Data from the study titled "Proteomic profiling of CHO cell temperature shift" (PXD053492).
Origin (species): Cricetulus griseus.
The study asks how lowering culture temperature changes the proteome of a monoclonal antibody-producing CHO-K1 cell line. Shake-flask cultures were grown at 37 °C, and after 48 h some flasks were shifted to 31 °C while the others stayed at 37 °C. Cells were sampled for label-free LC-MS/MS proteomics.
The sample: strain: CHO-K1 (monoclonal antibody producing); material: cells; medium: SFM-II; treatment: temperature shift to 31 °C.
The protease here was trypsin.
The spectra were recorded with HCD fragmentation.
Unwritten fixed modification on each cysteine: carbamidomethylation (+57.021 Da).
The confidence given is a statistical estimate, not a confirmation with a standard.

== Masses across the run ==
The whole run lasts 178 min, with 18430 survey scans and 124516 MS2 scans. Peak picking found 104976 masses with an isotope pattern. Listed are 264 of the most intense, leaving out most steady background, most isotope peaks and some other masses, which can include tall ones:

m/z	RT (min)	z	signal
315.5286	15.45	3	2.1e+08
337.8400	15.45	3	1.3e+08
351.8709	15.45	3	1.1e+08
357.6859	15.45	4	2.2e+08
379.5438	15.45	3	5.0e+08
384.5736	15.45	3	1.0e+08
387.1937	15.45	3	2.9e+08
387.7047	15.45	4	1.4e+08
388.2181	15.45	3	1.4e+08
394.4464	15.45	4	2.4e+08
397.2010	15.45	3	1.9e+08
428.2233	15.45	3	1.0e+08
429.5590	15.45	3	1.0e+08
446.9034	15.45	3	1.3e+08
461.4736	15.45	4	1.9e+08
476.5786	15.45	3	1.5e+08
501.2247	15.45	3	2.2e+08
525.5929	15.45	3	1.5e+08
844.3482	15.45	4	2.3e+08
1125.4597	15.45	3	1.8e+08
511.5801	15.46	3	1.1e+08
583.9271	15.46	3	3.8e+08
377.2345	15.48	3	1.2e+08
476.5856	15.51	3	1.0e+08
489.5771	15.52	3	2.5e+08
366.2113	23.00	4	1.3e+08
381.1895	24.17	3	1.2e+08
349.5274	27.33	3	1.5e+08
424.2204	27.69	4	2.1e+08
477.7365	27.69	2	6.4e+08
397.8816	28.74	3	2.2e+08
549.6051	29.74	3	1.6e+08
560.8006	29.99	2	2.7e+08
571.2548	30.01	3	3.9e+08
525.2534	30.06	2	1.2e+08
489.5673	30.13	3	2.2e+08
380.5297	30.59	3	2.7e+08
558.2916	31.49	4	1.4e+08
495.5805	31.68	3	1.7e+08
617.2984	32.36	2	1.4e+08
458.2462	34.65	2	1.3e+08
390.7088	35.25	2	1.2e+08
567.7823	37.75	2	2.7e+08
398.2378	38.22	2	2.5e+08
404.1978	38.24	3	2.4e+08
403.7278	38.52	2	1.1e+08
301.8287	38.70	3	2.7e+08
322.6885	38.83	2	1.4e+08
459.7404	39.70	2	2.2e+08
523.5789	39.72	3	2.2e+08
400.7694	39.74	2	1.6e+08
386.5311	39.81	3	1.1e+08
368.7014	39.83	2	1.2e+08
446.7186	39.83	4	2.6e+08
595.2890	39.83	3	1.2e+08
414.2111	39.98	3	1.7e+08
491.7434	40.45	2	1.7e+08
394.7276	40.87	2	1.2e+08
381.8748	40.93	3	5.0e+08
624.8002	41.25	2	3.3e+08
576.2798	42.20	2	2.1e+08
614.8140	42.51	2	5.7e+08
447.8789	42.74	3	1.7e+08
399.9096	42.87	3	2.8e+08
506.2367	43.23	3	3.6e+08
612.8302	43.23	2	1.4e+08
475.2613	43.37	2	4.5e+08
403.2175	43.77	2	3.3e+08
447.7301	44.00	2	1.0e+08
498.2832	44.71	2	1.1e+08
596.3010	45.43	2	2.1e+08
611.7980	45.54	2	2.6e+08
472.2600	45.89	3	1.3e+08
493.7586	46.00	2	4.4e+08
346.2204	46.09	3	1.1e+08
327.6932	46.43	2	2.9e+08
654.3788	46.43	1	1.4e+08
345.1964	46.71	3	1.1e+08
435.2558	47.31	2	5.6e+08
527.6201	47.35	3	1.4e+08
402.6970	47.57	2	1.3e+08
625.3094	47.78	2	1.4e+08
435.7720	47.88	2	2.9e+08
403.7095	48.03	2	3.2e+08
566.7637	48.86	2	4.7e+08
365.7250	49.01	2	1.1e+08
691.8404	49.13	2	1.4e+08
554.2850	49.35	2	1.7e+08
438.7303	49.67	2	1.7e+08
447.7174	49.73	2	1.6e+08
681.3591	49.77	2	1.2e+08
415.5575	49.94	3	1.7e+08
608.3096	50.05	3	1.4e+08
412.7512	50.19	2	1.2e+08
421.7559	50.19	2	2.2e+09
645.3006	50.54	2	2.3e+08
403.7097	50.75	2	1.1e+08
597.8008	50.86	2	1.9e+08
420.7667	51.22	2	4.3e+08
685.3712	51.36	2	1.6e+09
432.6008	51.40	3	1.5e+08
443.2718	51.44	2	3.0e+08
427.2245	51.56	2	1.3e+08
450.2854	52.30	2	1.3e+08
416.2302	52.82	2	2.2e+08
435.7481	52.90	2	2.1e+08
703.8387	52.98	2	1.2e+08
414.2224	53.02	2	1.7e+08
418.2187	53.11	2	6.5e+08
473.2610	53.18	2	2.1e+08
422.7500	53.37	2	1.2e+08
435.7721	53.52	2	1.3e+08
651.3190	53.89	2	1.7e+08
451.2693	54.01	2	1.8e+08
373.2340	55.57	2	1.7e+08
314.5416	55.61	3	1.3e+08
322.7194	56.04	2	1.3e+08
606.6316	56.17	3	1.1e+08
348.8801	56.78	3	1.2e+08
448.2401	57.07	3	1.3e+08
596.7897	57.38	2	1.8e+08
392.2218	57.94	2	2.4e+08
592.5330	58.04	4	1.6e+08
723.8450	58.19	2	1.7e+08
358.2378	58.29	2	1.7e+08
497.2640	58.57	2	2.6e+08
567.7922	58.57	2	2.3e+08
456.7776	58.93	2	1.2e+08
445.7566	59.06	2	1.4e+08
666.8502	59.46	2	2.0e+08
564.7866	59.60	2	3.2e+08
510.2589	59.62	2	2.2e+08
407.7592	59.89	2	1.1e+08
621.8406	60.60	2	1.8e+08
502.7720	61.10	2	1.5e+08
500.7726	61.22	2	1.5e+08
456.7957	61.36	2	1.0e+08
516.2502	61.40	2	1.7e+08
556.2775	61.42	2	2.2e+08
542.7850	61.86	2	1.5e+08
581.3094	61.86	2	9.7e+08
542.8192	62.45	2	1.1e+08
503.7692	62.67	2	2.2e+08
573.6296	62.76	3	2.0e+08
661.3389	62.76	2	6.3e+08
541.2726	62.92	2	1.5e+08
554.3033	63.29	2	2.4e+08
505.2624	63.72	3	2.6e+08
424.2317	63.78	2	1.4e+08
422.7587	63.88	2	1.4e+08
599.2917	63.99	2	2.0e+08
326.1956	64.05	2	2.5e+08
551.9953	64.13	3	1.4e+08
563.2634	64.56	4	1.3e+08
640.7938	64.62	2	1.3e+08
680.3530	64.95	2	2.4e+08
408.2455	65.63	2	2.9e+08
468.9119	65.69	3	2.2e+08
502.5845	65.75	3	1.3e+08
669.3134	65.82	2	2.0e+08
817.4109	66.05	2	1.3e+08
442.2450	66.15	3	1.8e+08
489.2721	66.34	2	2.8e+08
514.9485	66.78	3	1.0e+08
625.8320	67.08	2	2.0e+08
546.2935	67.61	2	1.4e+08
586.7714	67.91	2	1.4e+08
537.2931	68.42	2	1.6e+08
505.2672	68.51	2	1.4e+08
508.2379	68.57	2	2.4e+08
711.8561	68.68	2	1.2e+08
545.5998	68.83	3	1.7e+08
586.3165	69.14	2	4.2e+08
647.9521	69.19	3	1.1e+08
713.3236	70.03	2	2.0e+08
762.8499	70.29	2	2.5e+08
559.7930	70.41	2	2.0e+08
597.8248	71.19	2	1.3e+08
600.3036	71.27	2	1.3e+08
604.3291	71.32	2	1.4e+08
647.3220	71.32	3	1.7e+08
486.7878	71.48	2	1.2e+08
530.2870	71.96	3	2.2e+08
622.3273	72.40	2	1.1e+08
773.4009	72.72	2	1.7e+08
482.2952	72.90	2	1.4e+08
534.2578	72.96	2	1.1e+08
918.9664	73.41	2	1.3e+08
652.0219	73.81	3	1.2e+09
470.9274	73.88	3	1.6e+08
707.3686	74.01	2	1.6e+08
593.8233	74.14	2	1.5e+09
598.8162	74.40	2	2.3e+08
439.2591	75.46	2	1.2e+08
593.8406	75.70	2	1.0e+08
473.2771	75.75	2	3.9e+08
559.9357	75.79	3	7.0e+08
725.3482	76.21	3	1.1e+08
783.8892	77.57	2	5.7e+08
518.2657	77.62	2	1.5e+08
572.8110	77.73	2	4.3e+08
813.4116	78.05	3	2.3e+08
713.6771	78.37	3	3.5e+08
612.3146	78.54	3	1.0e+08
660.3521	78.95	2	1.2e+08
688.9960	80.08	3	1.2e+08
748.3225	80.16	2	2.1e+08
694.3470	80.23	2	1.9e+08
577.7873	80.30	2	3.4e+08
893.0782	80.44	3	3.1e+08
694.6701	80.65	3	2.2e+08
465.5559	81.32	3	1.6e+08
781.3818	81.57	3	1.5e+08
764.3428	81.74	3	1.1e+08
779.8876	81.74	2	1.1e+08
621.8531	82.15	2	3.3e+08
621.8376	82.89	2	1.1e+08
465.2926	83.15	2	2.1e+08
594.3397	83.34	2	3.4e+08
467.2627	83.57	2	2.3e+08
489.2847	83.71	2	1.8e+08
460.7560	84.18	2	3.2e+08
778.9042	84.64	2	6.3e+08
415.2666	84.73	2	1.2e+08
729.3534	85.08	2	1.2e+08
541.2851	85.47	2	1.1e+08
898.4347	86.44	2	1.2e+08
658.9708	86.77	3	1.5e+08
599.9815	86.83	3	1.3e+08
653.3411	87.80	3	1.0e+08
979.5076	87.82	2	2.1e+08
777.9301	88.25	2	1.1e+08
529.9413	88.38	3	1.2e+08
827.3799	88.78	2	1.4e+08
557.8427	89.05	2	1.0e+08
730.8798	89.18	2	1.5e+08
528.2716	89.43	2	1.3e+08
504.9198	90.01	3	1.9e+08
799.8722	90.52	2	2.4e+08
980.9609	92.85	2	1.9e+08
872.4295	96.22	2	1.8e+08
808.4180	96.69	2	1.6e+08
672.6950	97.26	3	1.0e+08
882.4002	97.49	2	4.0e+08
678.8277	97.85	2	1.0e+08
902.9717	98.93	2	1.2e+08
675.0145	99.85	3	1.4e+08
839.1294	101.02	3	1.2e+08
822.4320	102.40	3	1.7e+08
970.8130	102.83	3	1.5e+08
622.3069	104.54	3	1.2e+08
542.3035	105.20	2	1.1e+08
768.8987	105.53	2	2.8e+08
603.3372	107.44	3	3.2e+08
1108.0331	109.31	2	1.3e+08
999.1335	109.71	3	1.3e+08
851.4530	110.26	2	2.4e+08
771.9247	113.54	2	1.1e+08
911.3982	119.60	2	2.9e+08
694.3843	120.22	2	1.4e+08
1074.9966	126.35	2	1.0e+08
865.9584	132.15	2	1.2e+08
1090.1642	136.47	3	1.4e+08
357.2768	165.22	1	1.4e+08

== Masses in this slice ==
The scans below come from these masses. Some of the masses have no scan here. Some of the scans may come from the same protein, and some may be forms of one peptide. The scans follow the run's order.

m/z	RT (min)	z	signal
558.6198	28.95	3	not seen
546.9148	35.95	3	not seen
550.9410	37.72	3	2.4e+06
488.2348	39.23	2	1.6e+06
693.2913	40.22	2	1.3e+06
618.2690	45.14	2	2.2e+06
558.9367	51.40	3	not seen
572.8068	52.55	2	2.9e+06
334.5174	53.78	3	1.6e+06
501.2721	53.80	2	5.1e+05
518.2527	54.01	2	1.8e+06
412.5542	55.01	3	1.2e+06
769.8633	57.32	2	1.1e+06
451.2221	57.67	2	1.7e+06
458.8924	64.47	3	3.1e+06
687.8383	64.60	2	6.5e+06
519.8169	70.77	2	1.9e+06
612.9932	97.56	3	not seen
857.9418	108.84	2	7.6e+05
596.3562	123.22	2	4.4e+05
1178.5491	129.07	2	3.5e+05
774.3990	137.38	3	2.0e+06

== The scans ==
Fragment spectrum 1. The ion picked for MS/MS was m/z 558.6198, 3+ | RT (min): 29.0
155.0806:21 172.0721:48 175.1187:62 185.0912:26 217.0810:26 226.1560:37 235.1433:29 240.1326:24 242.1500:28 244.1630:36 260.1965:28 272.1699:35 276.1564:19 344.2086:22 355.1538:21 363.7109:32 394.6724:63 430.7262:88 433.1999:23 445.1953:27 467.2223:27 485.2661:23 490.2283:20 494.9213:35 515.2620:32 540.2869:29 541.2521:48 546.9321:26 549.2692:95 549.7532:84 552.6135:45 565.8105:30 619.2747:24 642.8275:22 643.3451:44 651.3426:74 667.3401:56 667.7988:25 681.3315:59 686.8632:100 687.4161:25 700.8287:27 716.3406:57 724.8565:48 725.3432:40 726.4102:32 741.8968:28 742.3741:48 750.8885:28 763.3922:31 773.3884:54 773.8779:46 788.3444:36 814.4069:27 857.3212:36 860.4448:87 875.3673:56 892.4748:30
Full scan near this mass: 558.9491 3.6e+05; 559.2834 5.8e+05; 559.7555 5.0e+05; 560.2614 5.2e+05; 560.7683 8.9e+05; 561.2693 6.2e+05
Interpreted peaks:
175.1187: y1 +R
763.3922: y6
860.4448: y7 +P
430.7262: y7(2+)
681.3315: y12(2+)
724.8565: y13(2+) +S
226.1560: b2 +KP
667.3401: b7
814.4069: b8 +F
716.3406: y13-NH3(2+)
552.6135: precursor-H2O(3+)
Peptide call: KPSPGEAFPEKETTR
Match probability: 99%
Source protein: Nucleolar protein 8 (Nol8, G3HP25)

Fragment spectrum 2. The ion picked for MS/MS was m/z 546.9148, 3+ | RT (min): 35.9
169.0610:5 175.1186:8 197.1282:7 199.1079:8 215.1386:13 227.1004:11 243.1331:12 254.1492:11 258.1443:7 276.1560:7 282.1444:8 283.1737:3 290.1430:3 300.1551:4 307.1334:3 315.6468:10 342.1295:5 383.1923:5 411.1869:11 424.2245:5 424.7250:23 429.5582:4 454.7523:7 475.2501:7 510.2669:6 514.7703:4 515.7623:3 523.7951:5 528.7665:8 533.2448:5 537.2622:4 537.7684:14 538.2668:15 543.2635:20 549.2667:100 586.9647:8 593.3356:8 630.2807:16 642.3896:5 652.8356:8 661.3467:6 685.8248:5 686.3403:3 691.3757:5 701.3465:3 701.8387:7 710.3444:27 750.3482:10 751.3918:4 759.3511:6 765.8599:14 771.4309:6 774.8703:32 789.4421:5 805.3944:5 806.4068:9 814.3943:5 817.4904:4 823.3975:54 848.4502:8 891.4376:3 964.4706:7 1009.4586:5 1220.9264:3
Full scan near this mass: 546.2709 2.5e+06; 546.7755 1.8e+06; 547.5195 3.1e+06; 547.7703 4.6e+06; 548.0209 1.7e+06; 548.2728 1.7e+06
Interpreted peaks:
175.1186: y1 +R
290.1430: y2 +D
630.2807: y5 +PQD
315.6468: y5(2+)
593.3356: b5
1009.4586: b9
307.1334: y5-NH3(2+)
Peptide call: PREPLEDGDPQDDR
Match probability: 45%
Other candidates: other (prob. 55%)
Source protein: Periodic tryptophan protein 1 homolog (H671_1g2843, A0A061IIE8), if the peptide is right

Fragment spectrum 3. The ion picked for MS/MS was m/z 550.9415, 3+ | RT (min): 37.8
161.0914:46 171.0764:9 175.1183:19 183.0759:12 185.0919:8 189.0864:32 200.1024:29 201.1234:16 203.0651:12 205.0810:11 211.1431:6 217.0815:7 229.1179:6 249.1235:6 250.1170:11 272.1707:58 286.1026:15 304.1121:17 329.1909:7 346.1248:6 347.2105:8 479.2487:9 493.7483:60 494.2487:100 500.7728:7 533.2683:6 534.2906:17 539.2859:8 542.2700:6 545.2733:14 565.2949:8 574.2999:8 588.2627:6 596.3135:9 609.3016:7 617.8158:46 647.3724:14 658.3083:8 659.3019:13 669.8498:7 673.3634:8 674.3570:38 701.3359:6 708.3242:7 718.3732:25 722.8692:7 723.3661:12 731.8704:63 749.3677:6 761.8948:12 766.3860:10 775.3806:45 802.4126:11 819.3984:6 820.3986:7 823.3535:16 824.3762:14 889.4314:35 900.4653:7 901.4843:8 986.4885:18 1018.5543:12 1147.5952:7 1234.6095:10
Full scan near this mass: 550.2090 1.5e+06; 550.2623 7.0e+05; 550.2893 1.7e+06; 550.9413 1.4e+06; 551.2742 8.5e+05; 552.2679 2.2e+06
Interpreted peaks:
534.2906: y5
647.3724: y6 +I
1018.5543: y9 +ENK
1147.5952: y10 +E
574.2999: y10(2+)
1234.6095: y11 +S
617.8158: y11(2+)
674.3570: y12(2+) +L
731.8704: y13(2+) +D
775.3806: y14(2+) +S
189.0864: b2 +TS
304.1121: b3 +D
500.7728: y9-H2O(2+)
565.2949: y10-H2O(2+)
609.3016: y11-NH3(2+)
722.8692: y13-H2O(2+)
723.3661: y13-NH3(2+)
766.3860: y14-H2O(2+)
171.0764: b2-H2O
286.1026: b3-H2O
161.0914: a2
545.2733: precursor-NH3(3+)
201.1234: internal LS
203.0651: internal SD
217.0815: internal SE
229.1179: internal DL
346.1248: internal SEE
Peptide call: TSDLSEENKINSSVK
Match probability: 99%
Source protein: RalBP1 associated Eps domain containing protein (Reps1, A0A8C2MZM2)

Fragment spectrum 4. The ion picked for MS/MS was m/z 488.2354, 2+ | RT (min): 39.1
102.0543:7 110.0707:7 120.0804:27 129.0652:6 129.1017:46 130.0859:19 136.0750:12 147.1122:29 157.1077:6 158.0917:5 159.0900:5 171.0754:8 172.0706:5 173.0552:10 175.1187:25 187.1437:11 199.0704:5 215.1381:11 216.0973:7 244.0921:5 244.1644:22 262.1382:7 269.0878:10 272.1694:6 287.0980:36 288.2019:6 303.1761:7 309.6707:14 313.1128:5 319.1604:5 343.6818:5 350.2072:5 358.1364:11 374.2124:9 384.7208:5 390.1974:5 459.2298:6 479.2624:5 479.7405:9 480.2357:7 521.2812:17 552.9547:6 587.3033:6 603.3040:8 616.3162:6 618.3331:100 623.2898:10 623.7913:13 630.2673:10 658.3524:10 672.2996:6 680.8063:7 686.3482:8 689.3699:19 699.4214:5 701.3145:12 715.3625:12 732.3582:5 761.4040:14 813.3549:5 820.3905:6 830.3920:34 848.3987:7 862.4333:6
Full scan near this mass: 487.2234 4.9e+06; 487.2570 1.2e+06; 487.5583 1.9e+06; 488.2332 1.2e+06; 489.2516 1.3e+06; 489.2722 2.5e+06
Interpreted peaks:
175.1187: y1 +R
303.1761: y2 +Q
374.2124: y3 +A
521.2812: y4 +F
618.3331: y5 +P
309.6707: y5(2+)
689.3699: y6 +A
173.0552: b2 +DG
287.0980: b3 +N
358.1364: b4 +A
157.1077: y1-H2O
158.0917: y1-NH3
269.0878: b3-H2O
120.0804: Imm-F
Peptide call: DGNAPFAQR
Match probability: 99%
Source protein: Cytochrome c oxidase assembly factor 3 (LOC100761465, G3HLY8)
Probable second peptide in the scan: RPWFAGDK, 2+, precursor 488.75. Ions: y1 147.1122, y2 262.1382, y3 319.1604, y4 390.1974, b4 587.3033, b6 715.3625, y7 820.3905, b7 830.3920

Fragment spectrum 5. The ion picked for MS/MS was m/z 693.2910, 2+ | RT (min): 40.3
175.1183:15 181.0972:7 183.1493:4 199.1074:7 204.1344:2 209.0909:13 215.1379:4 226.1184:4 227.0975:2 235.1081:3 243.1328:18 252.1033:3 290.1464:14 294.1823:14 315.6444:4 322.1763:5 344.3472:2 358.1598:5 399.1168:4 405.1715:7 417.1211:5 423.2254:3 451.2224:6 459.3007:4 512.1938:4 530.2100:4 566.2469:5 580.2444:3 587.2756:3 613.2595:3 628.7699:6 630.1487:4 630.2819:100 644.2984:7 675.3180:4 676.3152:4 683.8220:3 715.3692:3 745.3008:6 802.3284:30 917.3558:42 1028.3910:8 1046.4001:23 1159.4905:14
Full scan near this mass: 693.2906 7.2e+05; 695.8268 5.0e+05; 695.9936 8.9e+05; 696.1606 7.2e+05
Interpreted peaks:
175.1183: y1 +R
290.1464: y2 +D
405.1715: y3 +D
630.2819: y5 +PQ
745.3008: y6 +D
802.3284: y7 +G
917.3558: y8 +D
1046.4001: y9 +E
1159.4905: y10 +L
580.2444: y10(2+)
628.7699: y11(2+) +P
613.2595: y5-NH3
1028.3910: y9-H2O
209.0909: b2-H2O
322.1763: b3-H2O
451.2224: b4-H2O
566.2469: b5-H2O
199.1074: a2
215.1379: internal LE-CO
226.1184: internal PQ
243.1328: internal LE
358.1598: internal LED
417.1211: internal EDGD
Peptide call: EPLEDGDPQDDR
Match probability: 99%
Source protein: Periodic tryptophan protein 1 homolog (H671_1g2843, A0A061IIE8)

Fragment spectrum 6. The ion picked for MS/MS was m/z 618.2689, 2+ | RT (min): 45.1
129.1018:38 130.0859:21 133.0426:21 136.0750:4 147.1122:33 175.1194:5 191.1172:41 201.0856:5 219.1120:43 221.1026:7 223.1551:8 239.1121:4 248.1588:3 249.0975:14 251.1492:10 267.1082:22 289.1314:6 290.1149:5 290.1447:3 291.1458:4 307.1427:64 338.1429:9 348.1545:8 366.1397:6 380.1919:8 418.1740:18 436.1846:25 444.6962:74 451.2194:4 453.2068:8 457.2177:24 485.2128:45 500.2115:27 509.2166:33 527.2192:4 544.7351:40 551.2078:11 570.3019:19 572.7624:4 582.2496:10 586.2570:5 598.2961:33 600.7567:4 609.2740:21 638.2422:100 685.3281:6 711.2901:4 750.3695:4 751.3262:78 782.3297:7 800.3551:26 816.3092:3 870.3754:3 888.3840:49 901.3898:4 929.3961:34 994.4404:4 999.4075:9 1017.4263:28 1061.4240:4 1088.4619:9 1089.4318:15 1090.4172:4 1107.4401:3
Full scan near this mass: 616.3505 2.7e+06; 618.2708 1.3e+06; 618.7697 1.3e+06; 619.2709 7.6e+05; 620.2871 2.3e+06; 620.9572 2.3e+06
Interpreted peaks: -
Peptide call: not identified

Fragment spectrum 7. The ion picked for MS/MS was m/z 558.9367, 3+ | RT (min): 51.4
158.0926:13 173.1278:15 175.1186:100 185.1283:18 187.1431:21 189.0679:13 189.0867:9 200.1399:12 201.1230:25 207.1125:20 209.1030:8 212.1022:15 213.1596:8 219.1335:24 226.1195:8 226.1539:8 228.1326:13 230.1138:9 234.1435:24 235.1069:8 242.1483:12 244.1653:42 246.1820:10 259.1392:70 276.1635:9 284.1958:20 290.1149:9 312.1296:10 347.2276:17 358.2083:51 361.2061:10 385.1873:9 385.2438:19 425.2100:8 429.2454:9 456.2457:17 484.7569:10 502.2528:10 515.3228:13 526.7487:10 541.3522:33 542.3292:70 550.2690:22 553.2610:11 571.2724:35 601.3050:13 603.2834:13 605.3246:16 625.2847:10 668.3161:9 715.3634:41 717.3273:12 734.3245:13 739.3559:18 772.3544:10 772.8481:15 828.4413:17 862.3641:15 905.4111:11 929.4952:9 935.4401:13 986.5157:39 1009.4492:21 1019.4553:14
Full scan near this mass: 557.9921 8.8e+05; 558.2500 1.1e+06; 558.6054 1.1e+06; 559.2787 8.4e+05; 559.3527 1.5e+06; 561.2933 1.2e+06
Interpreted peaks:
175.1186: y1 +R
603.2834: y5
734.3245: y6 +M
1009.4492: y8 +FQ
717.3273: y12(2+)
242.1483: b2 +IQ
158.0926: y1-NH3
772.3544: y13-H2O(2+)
772.8481: y13-NH3(2+)
553.2610: precursor-NH3(3+)
Peptide call: IQSSHIFQMENANR
Match probability: 80%
Other candidates: KPTEDPANDTVDFPK via the M+1 peak (prob. 10%)
More than one peptide fits the precursor and some of the fragments.
Source protein: Golgi membrane protein 1 (LOC100772389, A0A8C2MS86), if the peptide is right

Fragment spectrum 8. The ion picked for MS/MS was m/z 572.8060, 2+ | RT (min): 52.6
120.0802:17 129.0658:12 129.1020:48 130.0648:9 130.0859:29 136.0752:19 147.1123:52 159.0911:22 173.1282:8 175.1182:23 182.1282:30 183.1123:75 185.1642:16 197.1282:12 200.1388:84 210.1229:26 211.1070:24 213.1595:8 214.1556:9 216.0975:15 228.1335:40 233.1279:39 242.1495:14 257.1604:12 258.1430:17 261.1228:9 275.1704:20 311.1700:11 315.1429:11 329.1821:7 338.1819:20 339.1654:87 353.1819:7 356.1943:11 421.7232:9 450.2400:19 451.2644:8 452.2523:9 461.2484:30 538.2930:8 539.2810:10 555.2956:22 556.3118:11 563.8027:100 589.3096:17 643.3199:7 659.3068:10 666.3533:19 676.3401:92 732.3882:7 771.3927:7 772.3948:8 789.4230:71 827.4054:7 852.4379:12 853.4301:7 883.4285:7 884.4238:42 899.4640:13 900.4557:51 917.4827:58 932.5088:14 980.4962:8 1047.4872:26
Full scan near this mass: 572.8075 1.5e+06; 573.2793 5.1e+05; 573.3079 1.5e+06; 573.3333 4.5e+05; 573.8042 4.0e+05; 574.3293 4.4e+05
Interpreted peaks:
147.1123: y1 +K
275.1704: y2 +Q
461.2484: y3 +W
589.3096: y4 +Q
676.3401: y5 +S
789.4230: y6 +L
917.4827: y7 +Q
228.1335: b2 +QV
356.1943: b3 +Q
556.3118: b5 +LS
129.1020: y1-H2O
130.0859: y1-NH3
257.1604: y2-H2O
258.1430: y2-NH3
659.3068: y5-NH3
772.3948: y6-NH3
899.4640: y7-H2O
900.4557: y7-NH3
450.2400: y7-H2O(2+)
210.1229: b2-H2O
211.1070: b2-NH3
338.1819: b3-H2O
339.1654: b3-NH3
451.2644: b4-H2O
452.2523: b4-NH3
538.2930: b5-H2O
539.2810: b5-NH3
666.3533: b6-H2O
852.4379: b7-H2O
980.4962: b8-H2O
200.1388: a2
563.8027: precursor-H2O(2+)
214.1556: internal QL-CO
216.0975: internal SQ
242.1495: internal QL
311.1700: internal QLS-H2O
315.1429: internal QW
329.1821: internal QLS
159.0911: Imm-W
Peptide call: QVQLSQWQK
Match probability: 99%
Source protein: Cytochrome c oxidase assembly factor 3 (LOC100761465, G3HLY8)

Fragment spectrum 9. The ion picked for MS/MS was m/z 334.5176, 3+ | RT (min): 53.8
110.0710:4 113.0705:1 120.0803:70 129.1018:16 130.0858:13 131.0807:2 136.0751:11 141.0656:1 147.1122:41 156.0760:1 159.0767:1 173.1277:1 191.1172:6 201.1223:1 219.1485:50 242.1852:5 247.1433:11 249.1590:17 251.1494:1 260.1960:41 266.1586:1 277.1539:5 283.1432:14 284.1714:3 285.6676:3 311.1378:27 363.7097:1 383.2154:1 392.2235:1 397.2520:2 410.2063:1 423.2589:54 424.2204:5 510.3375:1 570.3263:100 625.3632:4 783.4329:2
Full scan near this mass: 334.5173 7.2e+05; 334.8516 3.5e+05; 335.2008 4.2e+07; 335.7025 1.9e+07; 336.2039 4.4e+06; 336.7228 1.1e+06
Interpreted peaks:
147.1122: y1 +K
284.1714: y2 +H
397.2520: y3 +L
510.3375: y4 +I
625.3632: y5 +D
363.7097: y6(2+) +T
783.4329: y7 +G
392.2235: y7(2+)
129.1018: y1-H2O
130.0858: y1-NH3
266.1586: y2-H2O
383.2154: y7-H2O(2+)
191.1172: a2
110.0710: Imm-H
120.0803: Imm-F
Peptide call: AFGTDILHK
Match probability: 99%
Source protein: Bifunctional coenzyme A synthase (Coasy, G3HLX5)

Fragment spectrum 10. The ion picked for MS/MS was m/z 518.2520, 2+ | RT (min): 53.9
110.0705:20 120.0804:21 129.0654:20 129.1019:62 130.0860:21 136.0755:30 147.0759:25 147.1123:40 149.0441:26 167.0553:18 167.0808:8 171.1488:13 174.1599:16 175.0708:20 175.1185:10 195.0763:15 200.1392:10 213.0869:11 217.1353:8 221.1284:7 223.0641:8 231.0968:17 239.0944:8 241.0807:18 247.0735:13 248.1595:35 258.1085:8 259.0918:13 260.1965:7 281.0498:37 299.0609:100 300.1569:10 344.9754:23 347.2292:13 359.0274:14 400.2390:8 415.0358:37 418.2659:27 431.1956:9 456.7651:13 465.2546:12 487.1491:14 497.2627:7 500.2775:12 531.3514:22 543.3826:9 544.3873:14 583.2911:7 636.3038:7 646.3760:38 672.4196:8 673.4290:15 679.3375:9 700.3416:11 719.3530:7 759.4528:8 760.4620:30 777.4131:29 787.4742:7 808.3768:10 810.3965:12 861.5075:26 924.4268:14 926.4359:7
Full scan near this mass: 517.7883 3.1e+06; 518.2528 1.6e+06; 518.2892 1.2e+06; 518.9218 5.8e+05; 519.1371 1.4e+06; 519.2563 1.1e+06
Interpreted peaks:
147.1123: y1 +K
248.1595: y2 +T
347.2292: y3 +V
418.2659: y4 +A
531.3514: y5 +L
646.3760: y6 +D
777.4131: y7 +M
259.0918: b2 +EE
129.1019: y1-H2O
130.0860: y1-NH3
241.0807: b2-H2O
487.1491: b4-H2O
231.0968: a2
300.1569: internal DLA
431.1956: internal MDLA
Peptide call: EEMDLAVTK
Match probability: 99%
Source protein: Bifunctional coenzyme A synthase (Coasy, G3HLX5)

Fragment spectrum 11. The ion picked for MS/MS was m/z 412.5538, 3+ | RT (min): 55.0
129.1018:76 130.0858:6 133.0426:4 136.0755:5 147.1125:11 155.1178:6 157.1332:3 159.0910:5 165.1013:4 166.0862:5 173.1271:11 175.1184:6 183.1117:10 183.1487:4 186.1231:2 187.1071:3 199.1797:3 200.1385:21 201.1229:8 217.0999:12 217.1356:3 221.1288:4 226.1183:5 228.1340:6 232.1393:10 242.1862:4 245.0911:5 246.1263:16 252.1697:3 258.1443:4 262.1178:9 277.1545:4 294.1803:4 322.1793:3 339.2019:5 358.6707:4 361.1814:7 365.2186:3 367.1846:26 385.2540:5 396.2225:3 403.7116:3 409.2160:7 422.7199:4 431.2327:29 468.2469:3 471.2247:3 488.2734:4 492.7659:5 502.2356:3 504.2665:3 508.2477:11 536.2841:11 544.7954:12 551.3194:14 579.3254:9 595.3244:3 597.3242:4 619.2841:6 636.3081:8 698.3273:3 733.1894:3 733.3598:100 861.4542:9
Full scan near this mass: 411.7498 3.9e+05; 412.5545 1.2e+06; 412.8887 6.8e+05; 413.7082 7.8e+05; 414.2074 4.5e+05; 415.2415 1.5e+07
Interpreted peaks:
175.1184: y1 +R
232.1393: y2 +G
361.1814: y3 +E
508.2477: y4 +F
636.3081: y5 +Q
733.3598: y6 +P
367.1846: y6(2+)
861.4542: y7 +K
431.2327: y7(2+)
544.7954: y9(2+) +NI
262.1178: b2 +FN
619.2841: y5-NH3
358.6707: y6-NH3(2+)
422.7199: y7-NH3(2+)
536.2841: y9-NH3(2+)
245.0911: b2-NH3
200.1385: internal NI-CO
226.1183: internal PQ
228.1340: internal NI
242.1862: internal IK
Peptide call: FNIKPQFEGR
Match probability: 99%
Source protein: Nucleolar protein 8 (Nol8, G3HP25)

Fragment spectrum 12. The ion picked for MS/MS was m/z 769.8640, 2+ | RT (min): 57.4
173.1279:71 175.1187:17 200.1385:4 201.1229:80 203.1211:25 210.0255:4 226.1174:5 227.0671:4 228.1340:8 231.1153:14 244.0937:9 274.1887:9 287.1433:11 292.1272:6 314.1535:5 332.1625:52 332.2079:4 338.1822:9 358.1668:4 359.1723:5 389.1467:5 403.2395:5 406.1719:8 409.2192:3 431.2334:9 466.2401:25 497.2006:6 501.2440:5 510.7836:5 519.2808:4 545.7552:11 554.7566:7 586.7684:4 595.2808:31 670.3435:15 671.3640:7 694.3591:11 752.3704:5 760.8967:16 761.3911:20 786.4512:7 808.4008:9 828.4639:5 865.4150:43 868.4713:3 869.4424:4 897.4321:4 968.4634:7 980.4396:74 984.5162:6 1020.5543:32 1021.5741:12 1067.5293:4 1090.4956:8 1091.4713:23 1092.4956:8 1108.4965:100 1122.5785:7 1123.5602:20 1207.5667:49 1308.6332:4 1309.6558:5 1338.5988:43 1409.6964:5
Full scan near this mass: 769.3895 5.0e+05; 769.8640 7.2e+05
Interpreted peaks:
175.1187: y1 +R
338.1822: y2 +Y
409.2192: y3 +A
466.2401: y4 +G
595.2808: y5 +E
694.3591: y6 +V
808.4008: y7 +N
865.4150: y8 +G
980.4396: y9 +D
1108.4965: y10 +Q
554.7566: y10(2+)
1207.5667: y11 +V
1338.5988: y12 +M
201.1229: b2 +TV
332.1625: b3 +M
431.2334: b4 +V
1090.4956: y10-H2O
1091.4713: y10-NH3
545.7552: y10-H2O(2+)
314.1535: b3-H2O
173.1279: a2
403.2395: a4
200.1385: internal VQ-CO
203.1211: internal VM-CO
228.1340: internal VQ
231.1153: internal VM
244.0937: internal QD
292.1272: internal GAY
359.1723: internal MVQ
Peptide call: TVMVQDGNVEGAYR
Match probability: 99%
Source protein: 28S ribosomal protein S21 (LOC100762230, G3H2V9)

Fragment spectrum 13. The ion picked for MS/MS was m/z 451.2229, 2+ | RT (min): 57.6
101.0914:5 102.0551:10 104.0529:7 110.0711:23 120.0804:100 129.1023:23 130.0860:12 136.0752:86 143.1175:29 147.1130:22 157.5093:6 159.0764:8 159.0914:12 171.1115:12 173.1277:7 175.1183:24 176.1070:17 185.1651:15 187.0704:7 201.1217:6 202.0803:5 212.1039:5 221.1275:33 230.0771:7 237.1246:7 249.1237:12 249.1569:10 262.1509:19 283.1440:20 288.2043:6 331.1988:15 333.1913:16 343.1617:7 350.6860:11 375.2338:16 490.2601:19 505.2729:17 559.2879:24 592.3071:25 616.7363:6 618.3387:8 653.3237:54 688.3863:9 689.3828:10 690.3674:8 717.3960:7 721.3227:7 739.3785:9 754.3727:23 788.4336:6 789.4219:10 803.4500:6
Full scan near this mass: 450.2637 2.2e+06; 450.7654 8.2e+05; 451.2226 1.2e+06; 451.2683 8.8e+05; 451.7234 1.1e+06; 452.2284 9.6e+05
Interpreted peaks:
175.1183: y1 +R
262.1509: y2 +S
375.2338: y3 +L
490.2601: y4 +D
653.3237: y5 +Y
754.3727: y6 +T
249.1237: b2 +FT
221.1275: a2
173.1277: internal LS-CO
201.1217: internal LS
120.0804: Imm-F
136.0752: Imm-Y
Peptide call: FTYDLSR
Match probability: 99%
Source protein: Golgi membrane protein 1 (LOC100772389, A0A8C2MS86)

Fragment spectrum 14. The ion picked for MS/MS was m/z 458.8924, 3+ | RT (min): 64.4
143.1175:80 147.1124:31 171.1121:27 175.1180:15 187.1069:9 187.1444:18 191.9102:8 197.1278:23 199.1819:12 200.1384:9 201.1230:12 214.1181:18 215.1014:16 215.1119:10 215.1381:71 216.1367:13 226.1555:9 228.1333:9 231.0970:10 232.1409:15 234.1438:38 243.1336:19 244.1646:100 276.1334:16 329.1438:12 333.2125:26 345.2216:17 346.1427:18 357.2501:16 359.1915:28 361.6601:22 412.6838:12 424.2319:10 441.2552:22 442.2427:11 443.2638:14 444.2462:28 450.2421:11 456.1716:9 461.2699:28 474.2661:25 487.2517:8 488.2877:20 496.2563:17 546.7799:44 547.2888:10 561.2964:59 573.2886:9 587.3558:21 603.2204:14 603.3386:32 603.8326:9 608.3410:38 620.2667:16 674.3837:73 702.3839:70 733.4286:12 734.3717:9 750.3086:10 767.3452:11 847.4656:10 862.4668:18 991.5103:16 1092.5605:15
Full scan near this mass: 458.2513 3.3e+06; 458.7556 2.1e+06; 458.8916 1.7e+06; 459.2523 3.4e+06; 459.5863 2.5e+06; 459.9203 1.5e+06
Interpreted peaks:
147.1124: y1 +K
234.1438: y2 +S
333.2125: y3 +V
461.2699: y4 +Q
608.3410: y5 +F
620.2667: b5
216.1367: y2-H2O
443.2638: y4-H2O
444.2462: y4-NH3
750.3086: b6-NH3
Peptide call: FKDDNFFQVSK
Match probability: 99%
Source protein: Riboflavin kinase (Rfk, A0A8C2LZT1)
Probable second peptide in the scan: GGVDVMLPK, 2+, precursor 458.25. Ions: b3 214.1181, y2 244.1646, b4 329.1438, y3 357.2501, y4 488.2877, y5 587.3558, y6 702.3839

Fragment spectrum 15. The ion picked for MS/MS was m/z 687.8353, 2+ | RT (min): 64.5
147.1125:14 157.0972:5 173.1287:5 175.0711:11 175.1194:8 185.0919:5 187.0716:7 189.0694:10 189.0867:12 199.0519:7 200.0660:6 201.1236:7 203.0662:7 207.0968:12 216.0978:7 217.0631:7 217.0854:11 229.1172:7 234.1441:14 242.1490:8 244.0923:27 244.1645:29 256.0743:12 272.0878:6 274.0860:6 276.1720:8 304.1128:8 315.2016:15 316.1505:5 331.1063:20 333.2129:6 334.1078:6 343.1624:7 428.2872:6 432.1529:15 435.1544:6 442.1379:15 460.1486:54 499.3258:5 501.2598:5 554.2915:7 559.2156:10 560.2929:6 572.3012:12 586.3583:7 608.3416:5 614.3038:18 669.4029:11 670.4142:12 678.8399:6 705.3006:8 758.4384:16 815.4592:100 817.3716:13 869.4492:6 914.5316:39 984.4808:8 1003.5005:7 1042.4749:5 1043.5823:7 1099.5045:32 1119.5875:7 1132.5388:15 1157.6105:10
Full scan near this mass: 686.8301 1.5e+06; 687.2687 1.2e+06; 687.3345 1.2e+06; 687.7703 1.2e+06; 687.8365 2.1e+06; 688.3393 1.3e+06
The same neutral mass as scan 14, in a different charge state and at about the same time. Recurring here: scan 14's y1, y2, y3 and y5.
Interpreted peaks:
147.1125: y1 +K
234.1441: y2 +S
333.2129: y3 +V
608.3416: y5 +FQ
869.4492: y7 +NF
984.4808: y8 +D
1099.5045: y9 +D
614.3038: y10(2+) +K
276.1720: b2 +FK
1042.4749: b8
315.2016: y3-H2O
678.8399: precursor-H2O(2+)
Peptide call: FKDDNFFQVSK
Match probability: 99%
Source protein: Riboflavin kinase (Rfk, A0A8C2LZT1)

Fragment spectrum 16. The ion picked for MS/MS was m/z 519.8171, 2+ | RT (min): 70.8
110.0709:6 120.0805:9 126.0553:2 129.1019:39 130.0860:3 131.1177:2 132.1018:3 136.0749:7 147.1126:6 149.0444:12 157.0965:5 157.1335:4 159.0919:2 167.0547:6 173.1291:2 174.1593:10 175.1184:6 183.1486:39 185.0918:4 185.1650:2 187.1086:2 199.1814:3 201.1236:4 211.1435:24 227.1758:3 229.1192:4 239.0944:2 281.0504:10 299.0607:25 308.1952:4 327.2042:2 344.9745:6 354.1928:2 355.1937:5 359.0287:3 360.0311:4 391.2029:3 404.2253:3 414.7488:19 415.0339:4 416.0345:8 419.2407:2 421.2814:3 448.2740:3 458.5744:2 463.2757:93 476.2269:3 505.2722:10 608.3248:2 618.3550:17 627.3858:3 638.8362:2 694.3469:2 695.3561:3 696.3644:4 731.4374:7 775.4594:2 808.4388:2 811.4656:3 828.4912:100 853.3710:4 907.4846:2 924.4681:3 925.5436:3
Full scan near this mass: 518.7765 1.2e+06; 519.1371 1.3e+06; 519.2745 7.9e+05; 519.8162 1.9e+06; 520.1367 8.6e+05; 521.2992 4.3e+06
Interpreted peaks:
175.1184: y1 +R
404.2253: y4 +SAA
505.2722: y5 +T
618.3550: y6 +L
731.4374: y7 +I
828.4912: y8 +P
414.7488: y8(2+)
925.5436: y9 +P
463.2757: y9(2+)
211.1435: b2 +LP
308.1952: b3 +P
421.2814: b4 +I
811.4656: y8-NH3
183.1486: a2
199.1814: internal IL-CO
227.1758: internal IL
Peptide call: LPPILTSAAR
Match probability: 99%
Source protein: Bifunctional coenzyme A synthase (Coasy, G3HLX5)

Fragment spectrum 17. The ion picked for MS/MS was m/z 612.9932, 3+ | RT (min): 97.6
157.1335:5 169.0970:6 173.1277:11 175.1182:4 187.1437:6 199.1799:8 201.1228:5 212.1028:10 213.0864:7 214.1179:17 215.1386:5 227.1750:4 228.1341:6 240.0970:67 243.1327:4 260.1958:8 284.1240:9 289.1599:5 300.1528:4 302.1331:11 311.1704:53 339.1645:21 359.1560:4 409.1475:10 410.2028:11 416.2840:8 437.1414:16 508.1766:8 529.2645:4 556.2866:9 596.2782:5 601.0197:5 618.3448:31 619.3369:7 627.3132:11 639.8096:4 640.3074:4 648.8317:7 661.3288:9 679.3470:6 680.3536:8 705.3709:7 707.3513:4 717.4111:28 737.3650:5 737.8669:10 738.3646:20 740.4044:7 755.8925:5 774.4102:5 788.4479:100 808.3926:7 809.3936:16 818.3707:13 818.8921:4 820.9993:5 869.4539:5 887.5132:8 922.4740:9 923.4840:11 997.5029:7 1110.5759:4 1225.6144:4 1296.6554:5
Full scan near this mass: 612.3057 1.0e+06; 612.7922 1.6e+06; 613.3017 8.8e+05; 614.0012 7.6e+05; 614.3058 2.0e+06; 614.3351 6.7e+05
Interpreted peaks:
556.2866: y5
627.3132: y6 +A
740.4044: y7 +L
997.5029: y9 +EQ
1110.5759: y10 +L
1225.6144: y11 +D
1296.6554: y12 +A
648.8317: y12(2+)
705.3709: y13(2+) +L
755.8925: y14(2+) +T
869.4539: y16(2+) +NL
214.1179: b2 +VN
640.3074: y12-NH3(2+)
Peptide call: VNLTLADLEQLAGSHQK
Match probability: 90%
Source protein: Nucleolar protein 8 (Nol8, G3HP25)

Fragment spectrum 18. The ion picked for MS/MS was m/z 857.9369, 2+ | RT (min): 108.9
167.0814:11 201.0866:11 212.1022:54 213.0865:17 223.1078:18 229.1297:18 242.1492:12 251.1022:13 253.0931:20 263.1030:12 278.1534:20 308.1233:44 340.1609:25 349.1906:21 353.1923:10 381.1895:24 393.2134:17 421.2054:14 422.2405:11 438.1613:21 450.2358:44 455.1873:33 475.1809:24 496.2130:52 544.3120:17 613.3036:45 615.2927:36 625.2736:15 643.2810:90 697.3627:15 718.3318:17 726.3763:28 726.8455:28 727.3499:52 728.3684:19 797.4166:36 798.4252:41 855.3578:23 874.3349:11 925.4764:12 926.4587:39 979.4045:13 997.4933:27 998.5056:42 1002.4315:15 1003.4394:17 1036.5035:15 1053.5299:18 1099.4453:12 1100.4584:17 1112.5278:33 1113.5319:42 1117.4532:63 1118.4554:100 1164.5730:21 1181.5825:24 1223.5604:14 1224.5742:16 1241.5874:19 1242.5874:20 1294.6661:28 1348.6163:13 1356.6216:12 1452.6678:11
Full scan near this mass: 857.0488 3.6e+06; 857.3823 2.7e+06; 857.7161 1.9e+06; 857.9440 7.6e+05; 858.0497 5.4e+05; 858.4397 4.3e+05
Interpreted peaks:
422.2405: y3 +FQK
697.3627: y5 +FQ
925.4764: y7 +DI
1053.5299: y8 +Q
1181.5825: y9 +Q
1294.6661: y10 +L
251.1022: b2 +SY
308.1233: b3 +G
421.2054: b4 +I
1036.5035: y8-NH3
1164.5730: y9-NH3
223.1078: a2
393.2134: a4
Peptide call: SYGILQQDIFQFQK
Match probability: 90%
Source protein: Golgi membrane protein 1 (LOC100772389, A0A8C2MS86)
Probable second peptide in the scan: GSVHDFPDFDPNQDAEALYTAMK, 3+, precursor 856.71. Ions: y2 278.1534, y3 349.1906, y4 450.2358, b5 496.2130, b6 643.2810, y6 726.3763, y7 797.4166, b8 855.3578, y8 926.4587, y9 997.4933, b9 1002.4315, y10 1112.5278, b10 1117.4532

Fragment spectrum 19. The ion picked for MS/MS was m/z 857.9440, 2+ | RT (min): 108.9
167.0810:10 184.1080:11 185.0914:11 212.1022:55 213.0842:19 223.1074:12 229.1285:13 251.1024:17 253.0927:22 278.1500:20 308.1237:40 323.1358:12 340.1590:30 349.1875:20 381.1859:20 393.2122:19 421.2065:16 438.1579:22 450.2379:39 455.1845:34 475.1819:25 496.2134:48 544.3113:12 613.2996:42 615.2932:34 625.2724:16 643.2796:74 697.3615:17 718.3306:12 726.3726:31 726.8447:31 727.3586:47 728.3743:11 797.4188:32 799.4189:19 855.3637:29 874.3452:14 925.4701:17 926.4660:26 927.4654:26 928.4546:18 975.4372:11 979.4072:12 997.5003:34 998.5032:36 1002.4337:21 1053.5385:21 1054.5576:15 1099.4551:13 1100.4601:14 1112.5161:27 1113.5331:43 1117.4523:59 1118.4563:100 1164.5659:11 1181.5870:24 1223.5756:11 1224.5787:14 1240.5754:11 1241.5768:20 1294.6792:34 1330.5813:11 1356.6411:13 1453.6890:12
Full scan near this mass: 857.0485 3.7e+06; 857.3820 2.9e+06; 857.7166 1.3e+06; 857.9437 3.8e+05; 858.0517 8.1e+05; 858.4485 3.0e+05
The same precursor as scan 18 and at about the same time. Recurring here: scan 18's b2, b3, b4, y5, y7, y8, y9 and y10.
Interpreted peaks:
697.3615: y5
925.4701: y7 +DI
1053.5385: y8 +Q
1181.5870: y9 +Q
1294.6792: y10 +L
251.1024: b2 +SY
308.1237: b3 +G
421.2065: b4 +I
1164.5659: y9-NH3
223.1074: a2
393.2122: a4
Peptide call: SYGILQQDIFQFQK
Match probability: 90%
Source protein: Golgi membrane protein 1 (LOC100772389, A0A8C2MS86)
Probable second peptide in the scan: GSVHDFPDFDPNQDAEALYTAMK, 3+, precursor 856.71. Ions: y2 278.1500, y3 349.1875, b4 381.1859, y4 450.2379, b5 496.2134, y5 613.2996, b6 643.2796, y7 797.4188, b8 855.3637, y8 926.4660, y9 997.5003, b9 1002.4337, b10 1117.4523

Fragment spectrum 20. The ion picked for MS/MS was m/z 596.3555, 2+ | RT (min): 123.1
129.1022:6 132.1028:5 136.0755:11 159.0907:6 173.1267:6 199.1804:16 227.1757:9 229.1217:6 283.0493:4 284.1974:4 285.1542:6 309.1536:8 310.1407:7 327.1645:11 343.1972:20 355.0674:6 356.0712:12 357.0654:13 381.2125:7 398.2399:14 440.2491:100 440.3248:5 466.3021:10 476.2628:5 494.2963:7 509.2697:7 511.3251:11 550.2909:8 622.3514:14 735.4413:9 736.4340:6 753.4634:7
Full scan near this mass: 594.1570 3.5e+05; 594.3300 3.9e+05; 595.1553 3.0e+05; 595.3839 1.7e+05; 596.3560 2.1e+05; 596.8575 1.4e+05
Interpreted peaks:
132.1028: y1 +L
343.1972: y3 +PN
440.2491: y4 +P
227.1757: b2 +IL
284.1974: b3 +G
398.2399: b4 +N
511.3251: b5 +L
229.1217: y2-NH3
381.2125: b4-NH3
494.2963: b5-NH3
735.4413: b7-NH3
199.1804: a2
285.1542: internal LGN
309.1536: internal PPN
Peptide call: ILGNLLQPPNL
Match probability: 99%
Source protein: Bifunctional coenzyme A synthase (Coasy, G3HLX5)

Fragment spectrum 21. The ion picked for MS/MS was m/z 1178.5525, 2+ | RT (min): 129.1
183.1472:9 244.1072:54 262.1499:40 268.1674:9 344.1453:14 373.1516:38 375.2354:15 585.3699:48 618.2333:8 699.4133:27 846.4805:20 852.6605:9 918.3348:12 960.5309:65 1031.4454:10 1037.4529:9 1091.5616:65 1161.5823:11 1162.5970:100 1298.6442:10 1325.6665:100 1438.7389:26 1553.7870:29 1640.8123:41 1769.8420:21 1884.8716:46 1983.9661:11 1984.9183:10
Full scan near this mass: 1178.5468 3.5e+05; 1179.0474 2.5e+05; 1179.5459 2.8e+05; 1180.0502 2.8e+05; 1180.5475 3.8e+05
Interpreted peaks:
262.1499: y2 +SR
375.2354: y3 +I
585.3699: y5 +PI
699.4133: y6 +N
846.4805: y7 +F
960.5309: y8 +N
1091.5616: y9 +M
1162.5970: y10 +A
1325.6665: y11 +Y
1438.7389: y12 +L
1553.7870: y13 +D
1640.8123: y14 +S
1769.8420: y15 +E
1884.8716: y16 +D
1983.9661: y17 +V
244.1072: b2 +GW
373.1516: b3 +E
918.3348: b8
1031.4454: b9 +L
344.1453: internal EVD
Peptide call: GWEVDESDLYAMNFNPIISR
Match probability: 90%
Source protein: NAD(P)H dehydrogenase [quinone] 1 (Nqo1, G3I015)

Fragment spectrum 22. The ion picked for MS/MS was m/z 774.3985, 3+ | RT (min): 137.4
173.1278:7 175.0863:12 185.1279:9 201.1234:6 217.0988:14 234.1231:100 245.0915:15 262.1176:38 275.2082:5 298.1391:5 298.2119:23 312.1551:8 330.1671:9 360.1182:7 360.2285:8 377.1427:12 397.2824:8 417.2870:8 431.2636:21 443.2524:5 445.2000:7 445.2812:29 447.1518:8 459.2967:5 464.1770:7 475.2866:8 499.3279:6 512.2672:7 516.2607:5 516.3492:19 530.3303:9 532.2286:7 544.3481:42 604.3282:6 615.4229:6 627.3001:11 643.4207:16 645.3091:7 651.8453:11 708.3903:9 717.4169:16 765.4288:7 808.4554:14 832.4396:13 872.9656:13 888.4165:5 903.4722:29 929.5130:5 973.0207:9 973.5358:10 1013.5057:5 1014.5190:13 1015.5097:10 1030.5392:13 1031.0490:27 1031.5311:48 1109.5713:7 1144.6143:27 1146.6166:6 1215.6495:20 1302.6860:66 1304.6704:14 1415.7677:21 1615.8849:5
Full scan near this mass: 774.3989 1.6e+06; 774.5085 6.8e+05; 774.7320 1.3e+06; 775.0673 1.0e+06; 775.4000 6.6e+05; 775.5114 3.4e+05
Interpreted peaks:
275.2082: y2 +KK
475.2866: y4 +EA
604.3282: y5 +E
717.4169: y6 +I
832.4396: y7 +D
903.4722: y8 +A
1031.5311: y9 +Q
1144.6143: y10 +I
1215.6495: y11 +A
1302.6860: y12 +S
651.8453: y12(2+)
1415.7677: y13 +I
708.3903: y13(2+)
1615.8849: y15 +SL
808.4554: y15(2+)
872.9656: y16(2+) +E
929.5130: y17(2+) +L
973.0207: y18(2+) +S
1030.5392: y19(2+) +D
262.1176: b2 +NF
377.1427: b3 +D
464.1770: b4 +S
1014.5190: y9-NH3
245.0915: b2-NH3
360.1182: b3-NH3
447.1518: b4-NH3
888.4165: b8-H2O
234.1231: a2
173.1278: internal SL-CO
185.1279: internal AI
201.1234: internal SL
312.1551: internal SLE-H2O
330.1671: internal SLE
1031.0490: y19(2+) iso1
Peptide call: NFDSLESLISAIQADIEEAKK
Match probability: 99%
Source protein: Riboflavin kinase (Rfk, A0A8C2LZT1)

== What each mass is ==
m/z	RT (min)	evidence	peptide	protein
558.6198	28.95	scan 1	KPSPGEAFPEKETTR	Nol8
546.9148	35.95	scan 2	PREPLEDGDPQDDR (only a guess)	Periodic tryptophan protein 1 homolog (A0A061IIE8), if the peptide is right
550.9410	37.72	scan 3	TSDLSEENKINSSVK	Reps1
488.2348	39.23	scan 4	DGNAPFAQR	Cytochrome c oxidase assembly factor 3 (G3HLY8)
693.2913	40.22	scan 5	EPLEDGDPQDDR	Periodic tryptophan protein 1 homolog (A0A061IIE8)
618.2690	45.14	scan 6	unlabelled	-
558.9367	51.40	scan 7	IQSSHIFQMENANR (uncertain)	Golgi membrane protein 1 (A0A8C2MS86), if the peptide is right
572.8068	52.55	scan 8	QVQLSQWQK	Cytochrome c oxidase assembly factor 3 (G3HLY8)
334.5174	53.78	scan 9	AFGTDILHK	Coasy
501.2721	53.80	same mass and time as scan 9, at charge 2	AFGTDILHK	Coasy
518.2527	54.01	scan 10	EEMDLAVTK	Coasy
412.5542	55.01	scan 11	FNIKPQFEGR	Nol8
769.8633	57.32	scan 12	TVMVQDGNVEGAYR	28S ribosomal protein S21 (G3H2V9)
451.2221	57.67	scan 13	FTYDLSR	Golgi membrane protein 1 (A0A8C2MS86)
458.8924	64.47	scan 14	FKDDNFFQVSK	Rfk
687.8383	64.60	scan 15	FKDDNFFQVSK	Rfk
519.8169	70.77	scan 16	LPPILTSAAR	Coasy
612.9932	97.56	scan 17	VNLTLADLEQLAGSHQK	Nol8
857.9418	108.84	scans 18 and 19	SYGILQQDIFQFQK	Golgi membrane protein 1 (A0A8C2MS86)
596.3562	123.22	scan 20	ILGNLLQPPNL	Coasy
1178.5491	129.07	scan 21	GWEVDESDLYAMNFNPIISR	Nqo1
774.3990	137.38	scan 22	NFDSLESLISAIQADIEEAKK	Rfk

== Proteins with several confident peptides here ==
- Scans 1, 11 and 17: 3 peptides of Nucleolar protein 8 (Nol8, G3HP25). These scans cover residues 462-478, 835-844 and 1089-1103 of its 1158 residues.
- Scans 4 and 8: 2 peptides of Cytochrome c oxidase assembly factor 3 (LOC100761465, G3HLY8). These scans cover residues 14-22 and 40-48 of its 108 residues.
- Scans 9, 10, 16 and 20: 4 peptides of Bifunctional coenzyme A synthase (Coasy, G3HLX5). These scans cover residues 22-31, 339-349, 408-416 and 453-461 of its 563 residues.
- Scans 13, 18 and 19: 2 peptides of Golgi membrane protein 1 (LOC100772389, A0A8C2MS86). These scans cover residues 130-143 and 152-158 of its 393 residues. Scan 7 may belong here too.
- Scans 14, 15 and 22: 2 peptides of Riboflavin kinase (Rfk, A0A8C2LZT1). These scans cover residues 108-128 and 138-148 of its 155 residues.